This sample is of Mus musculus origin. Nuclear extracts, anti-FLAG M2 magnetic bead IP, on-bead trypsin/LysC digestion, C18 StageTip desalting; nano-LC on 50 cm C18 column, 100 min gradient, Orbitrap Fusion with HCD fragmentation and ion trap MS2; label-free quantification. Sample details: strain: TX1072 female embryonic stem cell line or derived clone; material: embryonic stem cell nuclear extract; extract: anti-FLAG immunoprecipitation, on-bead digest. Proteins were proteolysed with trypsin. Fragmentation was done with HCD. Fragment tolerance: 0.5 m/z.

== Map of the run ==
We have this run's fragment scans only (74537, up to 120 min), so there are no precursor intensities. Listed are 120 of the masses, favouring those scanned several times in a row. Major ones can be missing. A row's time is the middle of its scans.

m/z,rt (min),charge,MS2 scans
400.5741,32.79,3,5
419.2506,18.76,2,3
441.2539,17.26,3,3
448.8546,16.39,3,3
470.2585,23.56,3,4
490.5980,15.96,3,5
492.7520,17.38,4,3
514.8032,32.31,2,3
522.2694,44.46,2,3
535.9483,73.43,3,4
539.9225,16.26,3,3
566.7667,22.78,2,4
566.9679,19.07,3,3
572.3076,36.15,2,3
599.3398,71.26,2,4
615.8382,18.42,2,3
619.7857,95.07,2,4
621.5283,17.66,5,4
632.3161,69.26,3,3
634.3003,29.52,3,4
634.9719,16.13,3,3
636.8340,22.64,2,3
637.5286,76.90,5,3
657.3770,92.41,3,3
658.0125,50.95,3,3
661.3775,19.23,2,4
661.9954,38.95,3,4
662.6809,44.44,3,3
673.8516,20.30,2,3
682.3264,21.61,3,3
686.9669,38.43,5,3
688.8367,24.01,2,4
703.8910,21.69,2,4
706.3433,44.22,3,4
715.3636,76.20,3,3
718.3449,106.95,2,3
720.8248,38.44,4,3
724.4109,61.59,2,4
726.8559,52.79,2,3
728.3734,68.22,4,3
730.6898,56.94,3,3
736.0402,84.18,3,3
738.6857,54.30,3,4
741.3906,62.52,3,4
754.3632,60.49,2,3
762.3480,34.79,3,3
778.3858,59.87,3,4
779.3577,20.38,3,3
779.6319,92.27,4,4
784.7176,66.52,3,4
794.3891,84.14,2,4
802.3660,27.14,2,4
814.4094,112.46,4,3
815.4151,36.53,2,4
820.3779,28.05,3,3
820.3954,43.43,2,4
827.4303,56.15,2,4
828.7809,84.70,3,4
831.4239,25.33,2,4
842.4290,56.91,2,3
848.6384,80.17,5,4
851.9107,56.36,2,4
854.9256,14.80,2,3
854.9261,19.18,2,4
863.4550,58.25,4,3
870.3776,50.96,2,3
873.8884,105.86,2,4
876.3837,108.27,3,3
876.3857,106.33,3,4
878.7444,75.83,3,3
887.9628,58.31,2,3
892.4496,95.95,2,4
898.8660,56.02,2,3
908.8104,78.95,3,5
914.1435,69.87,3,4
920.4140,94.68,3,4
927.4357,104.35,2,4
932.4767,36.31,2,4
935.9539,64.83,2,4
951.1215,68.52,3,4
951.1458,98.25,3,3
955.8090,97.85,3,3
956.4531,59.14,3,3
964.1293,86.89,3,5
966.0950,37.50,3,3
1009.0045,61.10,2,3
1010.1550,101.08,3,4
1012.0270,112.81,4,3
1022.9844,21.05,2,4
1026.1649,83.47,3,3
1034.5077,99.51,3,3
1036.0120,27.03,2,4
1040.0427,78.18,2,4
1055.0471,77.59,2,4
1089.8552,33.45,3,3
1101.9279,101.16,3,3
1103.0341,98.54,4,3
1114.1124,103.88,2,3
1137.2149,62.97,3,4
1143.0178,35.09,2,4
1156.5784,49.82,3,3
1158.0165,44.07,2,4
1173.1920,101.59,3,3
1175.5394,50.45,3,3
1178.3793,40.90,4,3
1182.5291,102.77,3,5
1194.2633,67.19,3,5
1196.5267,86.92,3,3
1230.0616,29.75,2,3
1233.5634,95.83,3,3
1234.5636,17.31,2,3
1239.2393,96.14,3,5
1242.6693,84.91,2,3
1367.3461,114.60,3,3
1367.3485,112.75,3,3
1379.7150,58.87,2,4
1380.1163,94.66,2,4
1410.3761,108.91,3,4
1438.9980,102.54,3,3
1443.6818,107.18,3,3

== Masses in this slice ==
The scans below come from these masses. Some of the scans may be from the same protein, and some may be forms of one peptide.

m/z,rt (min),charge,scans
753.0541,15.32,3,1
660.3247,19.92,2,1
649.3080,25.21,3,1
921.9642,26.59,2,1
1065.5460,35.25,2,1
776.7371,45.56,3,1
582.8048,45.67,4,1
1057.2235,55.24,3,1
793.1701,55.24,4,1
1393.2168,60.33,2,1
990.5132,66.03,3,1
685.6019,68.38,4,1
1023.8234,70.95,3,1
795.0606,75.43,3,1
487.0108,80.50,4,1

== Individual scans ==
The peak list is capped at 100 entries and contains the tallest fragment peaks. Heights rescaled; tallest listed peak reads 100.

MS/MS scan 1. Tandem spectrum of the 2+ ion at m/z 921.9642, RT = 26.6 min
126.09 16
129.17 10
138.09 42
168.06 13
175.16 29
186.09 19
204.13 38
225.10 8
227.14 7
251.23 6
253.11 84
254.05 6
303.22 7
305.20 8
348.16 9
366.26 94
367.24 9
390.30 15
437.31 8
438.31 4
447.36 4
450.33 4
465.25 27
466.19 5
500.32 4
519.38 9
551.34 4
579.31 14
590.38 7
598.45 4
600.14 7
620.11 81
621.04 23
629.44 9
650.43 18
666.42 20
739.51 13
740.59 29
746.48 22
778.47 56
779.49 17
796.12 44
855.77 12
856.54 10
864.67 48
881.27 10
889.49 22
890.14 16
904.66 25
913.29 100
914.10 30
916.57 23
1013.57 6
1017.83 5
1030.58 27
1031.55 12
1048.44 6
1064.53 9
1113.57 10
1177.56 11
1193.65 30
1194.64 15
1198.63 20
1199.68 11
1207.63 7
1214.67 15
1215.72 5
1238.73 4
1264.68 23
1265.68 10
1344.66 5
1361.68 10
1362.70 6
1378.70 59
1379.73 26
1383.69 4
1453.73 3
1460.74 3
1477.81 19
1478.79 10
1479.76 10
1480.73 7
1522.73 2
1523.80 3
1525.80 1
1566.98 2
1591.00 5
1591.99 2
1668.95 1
Marked peaks: 175.16 = y1, 303.22 = y2, 390.30 = y3, 519.38 = y4, 666.42 = y5, 779.49 = y6, 916.57 = y7, 1030.58 = y8, 1193.65 = y9, 1264.68 = y10, 1378.70 = y11, 1477.81 = y12, 739.51 = y12 2+, 1591.00 = y13, 796.12 = y13 2+, 864.67 = y14 2+, 253.11 = b2, 366.26 = b3, 465.25 = b4, 579.31 = b5, 650.43 = b6, 1064.53 = b9, 1177.56 = b10, 1453.73 = b12, 1668.95 = b14, 1013.57 = y8-NH3, 1361.68 = y11-NH3, 1460.74 = y12-NH3, 348.16 = b3-H2O, 447.36 = b4-H2O, 1522.73 = b13-H2O, 1523.80 = b13-NH3, 225.10 = a2, 437.31 = a4, 551.34 = a5, 913.29 = parent-H2O 2+, 367.24 = b3 M+1, 466.19 = b4 M+1, 1031.55 = y8 M+1, 1194.64 = y9 M+1, 1265.68 = y10 M+1, 1362.70 = y11-NH3 M+1, 1379.73 = y11 M+1, 1478.79 = y12 M+1, 1591.99 = y13 M+1
Putative peptide: DHLVNAYNHLFESKR (prob. 99%)
Protein: Peptidyl-prolyl cis-trans isomerase FKBP3 (Fkbp3, Q62446)

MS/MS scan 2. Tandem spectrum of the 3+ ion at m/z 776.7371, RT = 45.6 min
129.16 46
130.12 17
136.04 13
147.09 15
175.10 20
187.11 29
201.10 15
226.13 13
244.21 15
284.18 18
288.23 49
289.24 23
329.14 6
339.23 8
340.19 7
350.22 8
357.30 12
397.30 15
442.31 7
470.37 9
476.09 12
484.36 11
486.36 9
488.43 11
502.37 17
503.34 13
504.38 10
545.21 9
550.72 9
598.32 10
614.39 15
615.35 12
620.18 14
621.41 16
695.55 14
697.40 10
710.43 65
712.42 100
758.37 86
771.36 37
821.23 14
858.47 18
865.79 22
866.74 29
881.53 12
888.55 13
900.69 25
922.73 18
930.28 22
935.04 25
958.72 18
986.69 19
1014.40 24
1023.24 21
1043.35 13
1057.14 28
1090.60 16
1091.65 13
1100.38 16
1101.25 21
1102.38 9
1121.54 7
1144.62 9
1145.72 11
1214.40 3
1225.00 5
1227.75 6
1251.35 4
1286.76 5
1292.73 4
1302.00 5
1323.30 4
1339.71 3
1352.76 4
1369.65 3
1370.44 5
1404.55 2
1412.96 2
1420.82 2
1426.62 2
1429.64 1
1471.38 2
Marked peaks: 147.09 = y1, 284.18 = y2, 484.36 = y4, 1090.60 = y10, 1227.75 = y11, 614.39 = y11 2+, 865.79 = y15 2+, 930.28 = y16 2+, 1043.35 = y18 2+, 1100.38 = y19 2+, 244.21 = b2, 357.30 = b3, 470.37 = b4, 598.32 = b5, 858.47 = b7, 620.18 = b10 2+, 866.74 = b15 2+, 958.72 = b17 2+, 1023.24 = b18 2+, 129.16 = y1-H2O, 226.13 = b2-H2O, 339.23 = b3-H2O, 329.14 = a3, 986.69 = y17 2+ or b8
Putative peptide: KDIIKFLQDHGSDSFLAEHK (prob. 99%)
Protein: Peptidyl-prolyl cis-trans isomerase FKBP3 (Fkbp3, Q62446)

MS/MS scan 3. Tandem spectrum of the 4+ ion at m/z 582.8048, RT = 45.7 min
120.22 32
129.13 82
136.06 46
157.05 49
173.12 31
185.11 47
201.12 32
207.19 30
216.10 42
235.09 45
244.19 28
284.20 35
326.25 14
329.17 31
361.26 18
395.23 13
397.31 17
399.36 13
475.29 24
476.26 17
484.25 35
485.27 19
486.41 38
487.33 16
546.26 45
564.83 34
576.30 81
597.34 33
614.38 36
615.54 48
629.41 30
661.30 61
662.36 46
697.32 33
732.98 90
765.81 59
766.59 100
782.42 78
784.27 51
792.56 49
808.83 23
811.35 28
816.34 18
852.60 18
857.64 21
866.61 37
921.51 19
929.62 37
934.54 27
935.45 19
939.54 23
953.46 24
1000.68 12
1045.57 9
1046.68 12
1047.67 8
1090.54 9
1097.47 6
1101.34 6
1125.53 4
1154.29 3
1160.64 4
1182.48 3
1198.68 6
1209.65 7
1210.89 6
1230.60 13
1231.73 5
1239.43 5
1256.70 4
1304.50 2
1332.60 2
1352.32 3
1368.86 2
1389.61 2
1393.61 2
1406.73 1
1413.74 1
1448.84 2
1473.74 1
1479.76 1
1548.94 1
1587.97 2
The same neutral mass as scan 2, at another charge and at about the same time. Recurring here: that scan's b2, b15 2+, y2, y4, y10 and y11 2+.
Marked peaks: 284.20 = y2, 207.19 = y3 2+, 484.25 = y4, 597.34 = y5, 1090.54 = y10, 546.26 = y10 2+, 614.38 = y11 2+, 792.56 = y14 2+, 244.19 = b2, 866.61 = b15 2+, 129.13 = y1-H2O, 395.23 = y3-H2O, 1209.65 = y11-H2O, 216.10 = a2, 329.17 = a3, 857.64 = b15-H2O 2+ or y15-NH3 2+, 120.22 = immonium F
Putative peptide: KDIIKFLQDHGSDSFLAEHK (prob. 99%)
Protein: Peptidyl-prolyl cis-trans isomerase FKBP3 (Fkbp3, Q62446)

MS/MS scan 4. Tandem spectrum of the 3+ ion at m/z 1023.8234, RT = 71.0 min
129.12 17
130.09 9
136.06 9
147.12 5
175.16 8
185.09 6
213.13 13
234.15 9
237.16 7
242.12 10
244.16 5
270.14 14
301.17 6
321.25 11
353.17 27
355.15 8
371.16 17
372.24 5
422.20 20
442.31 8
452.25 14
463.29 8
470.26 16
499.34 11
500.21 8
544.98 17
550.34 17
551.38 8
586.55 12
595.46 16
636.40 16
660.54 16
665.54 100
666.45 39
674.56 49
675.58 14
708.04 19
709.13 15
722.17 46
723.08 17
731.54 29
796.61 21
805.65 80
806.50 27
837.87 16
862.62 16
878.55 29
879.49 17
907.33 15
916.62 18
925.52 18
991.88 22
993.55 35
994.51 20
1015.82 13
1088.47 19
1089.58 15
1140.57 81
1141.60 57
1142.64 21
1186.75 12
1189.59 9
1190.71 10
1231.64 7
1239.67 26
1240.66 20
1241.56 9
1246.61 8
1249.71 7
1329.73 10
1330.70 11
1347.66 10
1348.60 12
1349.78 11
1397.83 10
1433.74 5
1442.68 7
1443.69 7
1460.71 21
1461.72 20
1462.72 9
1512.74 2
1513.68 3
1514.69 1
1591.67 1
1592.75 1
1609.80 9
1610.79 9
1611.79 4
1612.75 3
Marked peaks: 147.12 = y1, 234.15 = y2, 321.25 = y3, 422.20 = y4, 550.34 = y5, 878.55 = y8, 993.55 = y9, 1140.57 = y10, 1239.67 = y11, 1397.83 = y13, 1512.74 = y14, 1609.80 = y15, 805.65 = y15 2+, 991.88 = y19 2+, 301.17 = b3, 499.34 = b5, 636.40 = b6, 925.52 = b8, 463.29 = b8 2+, 1088.47 = b9, 544.98 = b9 2+, 1189.59 = b10, 595.46 = b10 2+, 1246.61 = b11, 1347.66 = b12, 674.56 = b12 2+, 1460.71 = b13, 129.12 = y1-H2O, 796.61 = y15-H2O 2+, 1433.74 = y26-H2O 2+, 1329.73 = b12-H2O, 1330.70 = b12-NH3, 665.54 = b12-H2O 2+, 136.06 = immonium Y, 551.38 = y5 M+1, 879.49 = y8 M+1, 994.51 = y9 M+1, 1089.58 = b9 M+1, 1141.60 = y10 M+1, 1240.66 = y11 M+1, 1461.72 = b13 M+1, 1513.68 = y14 M+1, 1610.79 = y15 M+1
Putative peptide: KGDVVHCWYTGTLPDGTVFDTNIQTSSK (prob. 99%)
Protein: Peptidyl-prolyl cis-trans isomerase FKBP3 (Fkbp3, Q62446)

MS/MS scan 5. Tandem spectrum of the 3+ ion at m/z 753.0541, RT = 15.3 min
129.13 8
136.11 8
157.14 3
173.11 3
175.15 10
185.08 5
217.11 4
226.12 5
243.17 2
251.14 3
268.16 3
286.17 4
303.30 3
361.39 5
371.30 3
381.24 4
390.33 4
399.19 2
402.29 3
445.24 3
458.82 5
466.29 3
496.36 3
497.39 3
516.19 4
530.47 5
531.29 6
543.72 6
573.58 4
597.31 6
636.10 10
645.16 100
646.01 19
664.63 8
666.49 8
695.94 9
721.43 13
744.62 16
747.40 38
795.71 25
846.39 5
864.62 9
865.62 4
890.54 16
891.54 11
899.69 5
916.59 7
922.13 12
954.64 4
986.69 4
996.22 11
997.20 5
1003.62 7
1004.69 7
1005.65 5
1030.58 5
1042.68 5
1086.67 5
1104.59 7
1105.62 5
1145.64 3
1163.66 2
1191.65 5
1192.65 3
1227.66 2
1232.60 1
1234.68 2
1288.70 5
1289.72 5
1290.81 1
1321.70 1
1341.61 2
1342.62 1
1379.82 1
Relative to scan 1, the neutral mass is about 414.23 Da heavier. Recurring here: that scan's y1, y2, y5, y7, y8 and y14 2+.
Marked peaks: 175.15 = y1, 303.30 = y2, 666.49 = y5, 916.59 = y7, 458.82 = y7 2+, 1030.58 = y8, 597.31 = y9 2+, 864.62 = y14 2+, 922.13 = y15 2+, 695.94 = y17 3+, 173.11 = b2, 530.47 = b5, 1227.66 = b11, 1341.61 = b12, 157.14 = y1-H2O, 747.40 = parent-H2O 3+, 136.11 = immonium Y, 1342.62 = b12 M+1
Putative peptide: TANKDHLVNAYNHLFESKR (prob. 99%)
Protein: Peptidyl-prolyl cis-trans isomerase FKBP3 (Fkbp3, Q62446)

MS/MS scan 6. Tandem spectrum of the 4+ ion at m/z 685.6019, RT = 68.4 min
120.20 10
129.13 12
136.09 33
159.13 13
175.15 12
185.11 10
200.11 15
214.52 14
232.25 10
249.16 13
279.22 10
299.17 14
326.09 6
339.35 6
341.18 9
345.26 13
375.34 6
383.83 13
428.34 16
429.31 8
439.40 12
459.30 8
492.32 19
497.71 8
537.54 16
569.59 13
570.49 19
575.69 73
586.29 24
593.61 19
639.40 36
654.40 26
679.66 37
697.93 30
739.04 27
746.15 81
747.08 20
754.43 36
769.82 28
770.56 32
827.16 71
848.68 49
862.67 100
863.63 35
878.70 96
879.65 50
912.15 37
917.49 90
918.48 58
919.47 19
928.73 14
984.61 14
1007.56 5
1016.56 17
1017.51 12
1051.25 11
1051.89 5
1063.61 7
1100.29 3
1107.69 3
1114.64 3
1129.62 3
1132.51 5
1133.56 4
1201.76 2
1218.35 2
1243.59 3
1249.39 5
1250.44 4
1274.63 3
Marked peaks: 175.15 = y1, 232.25 = y2, 345.26 = y3, 492.32 = y4, 639.40 = y5, 754.43 = y6, 917.49 = y7, 459.30 = y7 2+, 1016.56 = y8, 1201.76 = y10, 428.34 = b4, 214.52 = b4 2+, 341.18 = b6 2+, 570.49 = b10 2+, 654.40 = b12 2+, 697.93 = b13 2+, 769.82 = b15 2+, 827.16 = b16 2+, 862.67 = b17 2+, 575.69 = b17 3+, 912.15 = b18 2+, 1051.25 = b20 2+, 339.35 = b3-H2O, 984.61 = b19-H2O 2+, 120.20 = immonium F, 136.09 = immonium Y, 918.48 = y7 M+1, 1017.51 = y8 M+1
Putative peptide: SLRAPREELSPASSGNAVYDFFIGR (prob. 99%)
Protein: Delta(14)-sterol reductase LBR (Lbr, Q3U9G9)

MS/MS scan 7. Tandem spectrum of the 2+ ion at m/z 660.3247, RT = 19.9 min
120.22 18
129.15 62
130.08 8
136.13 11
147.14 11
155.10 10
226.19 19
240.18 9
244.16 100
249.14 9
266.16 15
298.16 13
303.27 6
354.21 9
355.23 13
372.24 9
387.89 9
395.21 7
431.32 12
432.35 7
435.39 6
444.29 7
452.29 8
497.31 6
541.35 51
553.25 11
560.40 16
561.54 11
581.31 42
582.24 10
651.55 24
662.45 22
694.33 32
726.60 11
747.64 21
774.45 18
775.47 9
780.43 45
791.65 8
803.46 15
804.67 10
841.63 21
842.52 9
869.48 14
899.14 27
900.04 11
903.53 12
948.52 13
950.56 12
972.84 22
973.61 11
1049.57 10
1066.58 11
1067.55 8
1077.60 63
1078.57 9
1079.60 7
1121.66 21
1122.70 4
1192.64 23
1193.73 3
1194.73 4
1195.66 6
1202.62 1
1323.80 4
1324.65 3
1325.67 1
Marked peaks: no assignments
Putative peptide: no reliable match

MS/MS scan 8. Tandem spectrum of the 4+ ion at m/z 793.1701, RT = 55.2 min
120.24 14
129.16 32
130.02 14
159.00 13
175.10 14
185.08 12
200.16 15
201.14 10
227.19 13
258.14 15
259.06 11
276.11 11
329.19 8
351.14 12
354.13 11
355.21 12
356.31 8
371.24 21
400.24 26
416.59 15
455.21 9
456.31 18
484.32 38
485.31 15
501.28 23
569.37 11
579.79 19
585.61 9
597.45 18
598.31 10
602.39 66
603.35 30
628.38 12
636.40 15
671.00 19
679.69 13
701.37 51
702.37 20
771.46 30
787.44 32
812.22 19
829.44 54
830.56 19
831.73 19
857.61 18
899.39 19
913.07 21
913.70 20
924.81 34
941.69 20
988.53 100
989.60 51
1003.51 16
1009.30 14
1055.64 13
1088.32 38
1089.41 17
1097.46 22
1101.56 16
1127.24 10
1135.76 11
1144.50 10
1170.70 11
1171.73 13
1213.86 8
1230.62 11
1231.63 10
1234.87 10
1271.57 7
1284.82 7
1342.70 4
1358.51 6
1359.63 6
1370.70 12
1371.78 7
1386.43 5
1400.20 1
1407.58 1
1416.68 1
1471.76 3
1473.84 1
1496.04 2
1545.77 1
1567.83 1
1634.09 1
Marked peaks: 175.10 = y1, 400.24 = y3, 501.28 = y4, 602.39 = y5, 701.37 = y6, 829.44 = y7, 1127.24 = y21 2+, 200.16 = b2, 329.19 = b3, 787.44 = b7, 579.79 = b10 2+, 1271.57 = b11, 636.40 = b11 2+, 1370.70 = b12, 1471.76 = b13, 585.61 = b16 3+, 913.07 = b17 2+, 1097.46 = b21 2+, 1170.70 = b22 2+, 1234.87 = b23 2+, 1230.62 = y11-NH3, 899.39 = b8-NH3, 1088.32 = b21-H2O 2+, 1342.70 = a12, 603.35 = y5 M+1, 702.37 = y6 M+1, 830.56 = y7 M+1, 1231.63 = y11-NH3 M+1, 1371.78 = b12 M+1
Putative peptide: AKEIESEEQNLVTKGPAPLGTFQVTTPQR with an M+1 precursor (prob. 98%)
Protein: Delta(14)-sterol reductase LBR (Lbr, Q3U9G9)

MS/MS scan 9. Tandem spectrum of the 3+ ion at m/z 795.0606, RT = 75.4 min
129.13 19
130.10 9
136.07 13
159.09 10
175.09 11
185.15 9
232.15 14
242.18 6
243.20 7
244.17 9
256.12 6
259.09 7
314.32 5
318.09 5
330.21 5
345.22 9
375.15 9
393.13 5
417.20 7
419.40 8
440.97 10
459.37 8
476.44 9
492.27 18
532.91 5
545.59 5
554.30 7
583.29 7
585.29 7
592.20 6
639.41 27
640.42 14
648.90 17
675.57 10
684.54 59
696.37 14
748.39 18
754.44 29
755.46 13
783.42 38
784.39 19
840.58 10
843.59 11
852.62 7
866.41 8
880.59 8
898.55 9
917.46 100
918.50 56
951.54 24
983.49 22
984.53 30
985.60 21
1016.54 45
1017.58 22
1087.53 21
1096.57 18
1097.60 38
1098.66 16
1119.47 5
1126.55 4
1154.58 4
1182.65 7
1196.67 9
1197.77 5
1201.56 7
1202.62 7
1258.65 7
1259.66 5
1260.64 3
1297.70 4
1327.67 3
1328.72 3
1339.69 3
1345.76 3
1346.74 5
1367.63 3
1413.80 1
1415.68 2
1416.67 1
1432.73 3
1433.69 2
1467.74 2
Relative to scan 6, the neutral mass is about 356.22 Da lighter. Recurring here: that scan's y3, y4, y5, y6, y7, y7 2+, y8 and y10. Moved by the same mass, divided by the ion's charge: scan 6's b12 2+ to 476.44 (b9 2+ here), b16 2+ to 648.90 (b13 2+ here), b17 2+ to 684.54 (b14 2+ here).
Marked peaks: 175.09 = y1, 232.15 = y2, 345.22 = y3, 492.27 = y4, 639.41 = y5, 754.44 = y6, 917.46 = y7, 459.37 = y7 2+, 1016.54 = y8, 1087.53 = y9, 1201.56 = y10, 1258.65 = y11, 1345.76 = y12, 1432.73 = y13, 583.29 = b5, 696.37 = b6, 783.42 = b7, 880.59 = b8, 440.97 = b8 2+, 951.54 = b9, 476.44 = b9 2+, 1182.65 = b12, 648.90 = b13 2+, 1367.63 = b14, 684.54 = b14 2+, 1327.67 = y12-H2O, 1328.72 = y12-NH3, 554.30 = b11-H2O 2+, 675.57 = b14-H2O 2+, 136.07 = immonium Y, 640.42 = y5 M+1, 784.39 = b7 M+1, 918.50 = y7 M+1, 1017.58 = y8 M+1, 1202.62 = y10 M+1, 1259.66 = y11 M+1, 1433.69 = y13 M+1
Putative peptide: APREELSPASSGNAVYDFFIGR (prob. 99%)
Protein: Delta(14)-sterol reductase LBR (Lbr, Q3U9G9)

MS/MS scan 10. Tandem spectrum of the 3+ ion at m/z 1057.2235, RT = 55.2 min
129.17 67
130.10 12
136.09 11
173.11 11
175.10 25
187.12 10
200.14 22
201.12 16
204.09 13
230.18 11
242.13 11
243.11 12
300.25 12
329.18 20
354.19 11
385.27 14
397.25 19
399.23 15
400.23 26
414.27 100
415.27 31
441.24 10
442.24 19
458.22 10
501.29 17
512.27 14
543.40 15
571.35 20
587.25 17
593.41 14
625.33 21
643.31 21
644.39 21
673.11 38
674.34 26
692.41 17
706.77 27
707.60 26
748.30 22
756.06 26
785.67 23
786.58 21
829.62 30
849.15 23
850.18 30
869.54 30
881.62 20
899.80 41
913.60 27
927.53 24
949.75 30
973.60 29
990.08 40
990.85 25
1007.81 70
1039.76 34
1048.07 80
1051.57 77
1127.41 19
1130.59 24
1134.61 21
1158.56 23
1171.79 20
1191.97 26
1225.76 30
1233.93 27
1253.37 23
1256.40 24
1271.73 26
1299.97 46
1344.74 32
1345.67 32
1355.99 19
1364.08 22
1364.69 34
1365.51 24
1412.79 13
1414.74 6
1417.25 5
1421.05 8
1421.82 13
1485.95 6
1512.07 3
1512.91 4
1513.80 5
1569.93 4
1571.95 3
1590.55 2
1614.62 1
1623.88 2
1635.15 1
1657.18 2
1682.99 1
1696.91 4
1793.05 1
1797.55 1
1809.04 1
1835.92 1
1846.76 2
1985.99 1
Marked peaks: 175.10 = y1, 400.23 = y3, 501.29 = y4, 829.62 = y7, 1134.61 = y10, 1344.74 = y12, 673.11 = y12 2+, 1512.91 = y14, 1569.93 = y15, 785.67 = y15 2+, 899.80 = y17 2+, 949.75 = y18 2+, 1127.41 = y21 2+, 1191.97 = y22 2+, 1256.40 = y23 2+, 1299.97 = y24 2+, 1364.69 = y25 2+, 1421.05 = y26 2+, 200.14 = b2, 329.18 = b3, 442.24 = b4, 571.35 = b5, 1158.56 = b10, 1271.73 = b11, 1225.76 = b23-H2O 2+, 414.27 = a4, 543.40 = a5, 1130.59 = a10, 1345.67 = y12 M+1, 1513.80 = y14 M+1
Putative peptide: AKEIESEEQNLVTKGPAPLGTFQVTTPQR with an M+1 precursor (prob. 98%)
Protein: Delta(14)-sterol reductase LBR (Lbr, Q3U9G9)

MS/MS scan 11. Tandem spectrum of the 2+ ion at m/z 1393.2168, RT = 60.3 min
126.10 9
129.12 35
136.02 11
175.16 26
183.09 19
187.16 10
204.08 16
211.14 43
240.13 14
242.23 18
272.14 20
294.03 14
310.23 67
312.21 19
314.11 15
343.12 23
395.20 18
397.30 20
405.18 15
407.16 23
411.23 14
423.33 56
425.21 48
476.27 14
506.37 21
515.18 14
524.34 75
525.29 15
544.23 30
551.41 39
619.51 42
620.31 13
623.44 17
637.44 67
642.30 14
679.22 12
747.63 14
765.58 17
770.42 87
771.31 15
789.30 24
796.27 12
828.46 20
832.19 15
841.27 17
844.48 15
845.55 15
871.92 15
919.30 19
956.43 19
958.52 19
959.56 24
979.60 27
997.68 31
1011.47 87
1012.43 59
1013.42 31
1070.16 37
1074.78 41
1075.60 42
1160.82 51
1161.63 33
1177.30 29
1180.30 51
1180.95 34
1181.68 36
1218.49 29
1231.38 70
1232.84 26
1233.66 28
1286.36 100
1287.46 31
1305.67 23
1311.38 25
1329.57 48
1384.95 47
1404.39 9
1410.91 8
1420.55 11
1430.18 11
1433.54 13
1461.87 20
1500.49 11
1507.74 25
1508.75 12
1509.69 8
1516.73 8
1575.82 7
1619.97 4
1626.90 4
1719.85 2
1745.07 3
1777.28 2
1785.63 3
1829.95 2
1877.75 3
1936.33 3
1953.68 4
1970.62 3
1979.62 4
Marked peaks: 544.23 = y4, 770.42 = y6, 956.43 = y8, 1070.16 = y9, 1233.66 = y10, 1719.85 = y15, 1286.36 = y23 2+, 312.21 = b3, 425.21 = b4, 524.34 = b5, 637.44 = b6, 765.58 = b7, 1829.95 = b17, 129.12 = y1-H2O, 294.03 = b3-H2O, 506.37 = b5-H2O, 619.51 = b6-H2O, 747.63 = b7-H2O, 844.48 = b8-H2O, 187.16 = a2, 397.30 = a4, 407.16 = y3 or b4-H2O, 1180.95 = b11 or y21 2+, 136.02 = immonium Y, 525.29 = b5 M+1, 620.31 = b6-H2O M+1, 771.31 = y6 M+1
Putative peptide: LTPLVLKPFGNSVSVYNGEPEHMEK (prob. 99%)
Protein: Delta(14)-sterol reductase LBR (Lbr, Q3U9G9)

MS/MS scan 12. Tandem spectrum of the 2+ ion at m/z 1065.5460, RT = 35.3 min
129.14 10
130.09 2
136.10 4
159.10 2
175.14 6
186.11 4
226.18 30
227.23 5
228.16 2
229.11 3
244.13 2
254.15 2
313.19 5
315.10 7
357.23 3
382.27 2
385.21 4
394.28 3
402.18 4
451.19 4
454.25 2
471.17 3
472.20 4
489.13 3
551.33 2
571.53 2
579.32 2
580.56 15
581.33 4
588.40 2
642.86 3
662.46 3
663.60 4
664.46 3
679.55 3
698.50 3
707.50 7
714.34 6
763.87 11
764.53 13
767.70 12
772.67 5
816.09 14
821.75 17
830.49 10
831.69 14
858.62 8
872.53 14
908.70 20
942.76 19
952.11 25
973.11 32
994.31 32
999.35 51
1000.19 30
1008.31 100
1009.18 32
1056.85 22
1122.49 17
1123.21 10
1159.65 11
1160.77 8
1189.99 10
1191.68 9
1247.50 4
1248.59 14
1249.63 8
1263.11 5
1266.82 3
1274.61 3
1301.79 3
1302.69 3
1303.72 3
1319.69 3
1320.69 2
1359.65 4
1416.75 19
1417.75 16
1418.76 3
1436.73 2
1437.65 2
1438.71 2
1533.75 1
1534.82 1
Marked peaks: 229.11 = y2, 1191.68 = y11, 1248.59 = y12, 1319.69 = y13, 1416.75 = y14, 821.75 = y16 2+, 908.70 = y18 2+, 973.11 = y19 2+, 186.11 = b2, 315.10 = b3, 402.18 = b4, 489.13 = b5, 714.34 = b7, 1359.65 = b14, 816.09 = b16 2+, 872.53 = b17 2+, 1008.31 = b20 2+, 1301.79 = y13-H2O, 763.87 = y15-H2O 2+, 385.21 = b4-NH3, 471.17 = b5-H2O, 472.20 = b5-NH3, 1056.85 = parent-H2O 2+, 1249.63 = y12 M+1, 1320.69 = y13 M+1, 1417.75 = y14 M+1
Putative peptide: ANESSPKPAGPPPERDIASLP (prob. 99%)
Protein: Allograft inflammatory factor 1-like (Aif1l, Q9EQX4)

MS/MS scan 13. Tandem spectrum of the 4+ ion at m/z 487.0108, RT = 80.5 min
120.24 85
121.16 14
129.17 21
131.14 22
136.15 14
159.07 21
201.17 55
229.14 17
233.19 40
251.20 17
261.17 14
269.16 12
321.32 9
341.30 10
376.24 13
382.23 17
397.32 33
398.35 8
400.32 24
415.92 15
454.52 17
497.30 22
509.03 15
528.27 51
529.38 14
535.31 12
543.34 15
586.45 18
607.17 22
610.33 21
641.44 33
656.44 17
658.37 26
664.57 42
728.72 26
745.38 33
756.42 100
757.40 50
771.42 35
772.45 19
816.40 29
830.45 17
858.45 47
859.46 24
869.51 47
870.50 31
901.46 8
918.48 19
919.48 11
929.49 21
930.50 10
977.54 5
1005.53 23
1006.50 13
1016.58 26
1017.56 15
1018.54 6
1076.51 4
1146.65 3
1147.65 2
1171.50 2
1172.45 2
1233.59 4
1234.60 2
Marked peaks: 397.32 = y3, 528.27 = y4, 641.44 = y5, 321.32 = y5 2+, 756.42 = y6, 869.51 = y7, 1016.58 = y8, 509.03 = y8 2+, 159.07 = b2, 543.34 = b5, 658.37 = b6, 816.40 = b8, 929.49 = b9, 1076.51 = b10, 129.17 = y1-H2O, 586.45 = b11-H2O 2+, 131.14 = a2, 120.24 = immonium F, 398.35 = y3 M+1, 529.38 = y4 M+1, 757.40 = y6 M+1, 870.50 = y7 M+1, 930.50 = b9 M+1, 1017.56 = y8 M+1
Putative peptide: ASDLRDTGIFLDLMHLK (prob. 99%)
Protein: X-ray repair cross-complementing protein 6 (Xrcc6, P23475)

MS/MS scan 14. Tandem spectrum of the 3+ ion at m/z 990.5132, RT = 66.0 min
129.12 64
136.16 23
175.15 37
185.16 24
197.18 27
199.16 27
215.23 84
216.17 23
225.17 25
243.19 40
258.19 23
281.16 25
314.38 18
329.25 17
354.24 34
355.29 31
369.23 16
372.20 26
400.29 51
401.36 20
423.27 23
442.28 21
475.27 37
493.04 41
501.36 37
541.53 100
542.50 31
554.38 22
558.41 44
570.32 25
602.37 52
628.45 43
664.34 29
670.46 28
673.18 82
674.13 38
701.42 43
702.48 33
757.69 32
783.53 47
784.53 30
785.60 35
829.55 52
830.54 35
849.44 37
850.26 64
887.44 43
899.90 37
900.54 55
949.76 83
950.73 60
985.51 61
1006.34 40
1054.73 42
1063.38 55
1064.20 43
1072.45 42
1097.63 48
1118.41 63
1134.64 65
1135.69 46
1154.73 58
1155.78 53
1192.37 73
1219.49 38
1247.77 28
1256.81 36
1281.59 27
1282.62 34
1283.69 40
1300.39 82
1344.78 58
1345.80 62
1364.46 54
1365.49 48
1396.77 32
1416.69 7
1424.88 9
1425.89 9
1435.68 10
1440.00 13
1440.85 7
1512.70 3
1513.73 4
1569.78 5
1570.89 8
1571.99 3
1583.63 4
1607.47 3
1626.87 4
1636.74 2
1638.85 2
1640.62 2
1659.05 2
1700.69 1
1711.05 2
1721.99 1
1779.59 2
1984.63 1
Marked peaks: 175.15 = y1, 400.29 = y3, 501.36 = y4, 602.37 = y5, 701.42 = y6, 829.55 = y7, 1134.64 = y10, 1247.77 = y11, 1344.78 = y12, 1512.70 = y14, 1569.78 = y15, 785.60 = y15 2+, 849.44 = y16 2+, 899.90 = y17 2+, 949.76 = y18 2+, 1006.34 = y19 2+, 1063.38 = y20 2+, 1364.46 = y25 2+, 243.19 = b2, 372.20 = b3, 423.27 = b7 2+, 1072.45 = b9, 225.17 = b2-H2O, 354.24 = b3-H2O, 570.32 = b5-H2O, 215.23 = a2, 401.36 = y3 M+1, 830.54 = y7 M+1, 1135.69 = y10 M+1
Putative peptide: EIESEEQNLVTKGPAPLGTFQVTTPQR (prob. 99%)
Protein: Delta(14)-sterol reductase LBR (Lbr, Q3U9G9)

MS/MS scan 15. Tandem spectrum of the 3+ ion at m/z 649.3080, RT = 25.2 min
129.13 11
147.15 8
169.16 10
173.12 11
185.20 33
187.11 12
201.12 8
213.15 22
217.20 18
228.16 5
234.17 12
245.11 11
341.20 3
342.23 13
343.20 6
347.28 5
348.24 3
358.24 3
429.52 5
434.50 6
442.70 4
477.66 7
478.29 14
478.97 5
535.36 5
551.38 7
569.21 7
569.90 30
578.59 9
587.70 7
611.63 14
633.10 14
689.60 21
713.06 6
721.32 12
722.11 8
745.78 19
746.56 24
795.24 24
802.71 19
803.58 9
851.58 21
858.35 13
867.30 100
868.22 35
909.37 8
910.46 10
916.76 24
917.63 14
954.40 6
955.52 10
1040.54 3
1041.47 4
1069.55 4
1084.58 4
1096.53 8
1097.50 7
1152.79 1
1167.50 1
Marked peaks: 147.15 = y1, 633.10 = y6, 867.30 = y8, 434.50 = y8 2+, 721.32 = y13 2+, 795.24 = y14 2+, 851.58 = y15 2+, 916.76 = y16 2+, 611.63 = y16 3+, 245.11 = b2, 358.24 = b3, 129.13 = y1-H2O, 201.12 = y2-NH3, 868.22 = y8 M+1
Putative peptide: IMLFTNEDDPHGRDSAK (prob. 99%)
Protein: X-ray repair cross-complementing protein 6 (Xrcc6, P23475)

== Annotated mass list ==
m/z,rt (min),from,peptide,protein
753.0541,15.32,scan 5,TANKDHLVNAYNHLFESKR,Fkbp3
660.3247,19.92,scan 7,unknown,-
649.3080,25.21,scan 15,IMLFTNEDDPHGRDSAK,Xrcc6
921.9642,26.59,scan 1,DHLVNAYNHLFESKR,Fkbp3
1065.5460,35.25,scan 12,ANESSPKPAGPPPERDIASLP,Aif1l
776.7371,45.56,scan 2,KDIIKFLQDHGSDSFLAEHK,Fkbp3
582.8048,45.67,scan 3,KDIIKFLQDHGSDSFLAEHK,Fkbp3
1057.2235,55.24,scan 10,AKEIESEEQNLVTKGPAPLGTFQVTTPQR with an M+1 precursor,Lbr
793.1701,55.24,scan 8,AKEIESEEQNLVTKGPAPLGTFQVTTPQR with an M+1 precursor,Lbr
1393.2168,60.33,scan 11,LTPLVLKPFGNSVSVYNGEPEHMEK,Lbr
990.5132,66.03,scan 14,EIESEEQNLVTKGPAPLGTFQVTTPQR,Lbr
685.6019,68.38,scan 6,SLRAPREELSPASSGNAVYDFFIGR,Lbr
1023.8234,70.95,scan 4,KGDVVHCWYTGTLPDGTVFDTNIQTSSK,Fkbp3
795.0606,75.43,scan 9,APREELSPASSGNAVYDFFIGR,Lbr
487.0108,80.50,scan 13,ASDLRDTGIFLDLMHLK,Xrcc6

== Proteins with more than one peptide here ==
- Scans 1, 2, 3, 4 and 5: 4 peptides of Peptidyl-prolyl cis-trans isomerase FKBP3 (Fkbp3, Q62446). These scans cover residues 23-42, 53-71 and 127-154 of its 224 residues.
- Scans 6, 8, 9, 10, 11 and 14: 5 peptides of Delta(14)-sterol reductase LBR (Lbr, Q3U9G9). These scans cover residues 127-151, 187-215 and 359-383 of its 626 residues.
- Scans 13 and 15: 2 peptides of X-ray repair cross-complementing protein 6 (Xrcc6, P23475). These scans cover residues 164-180 and 188-204 of its 608 residues.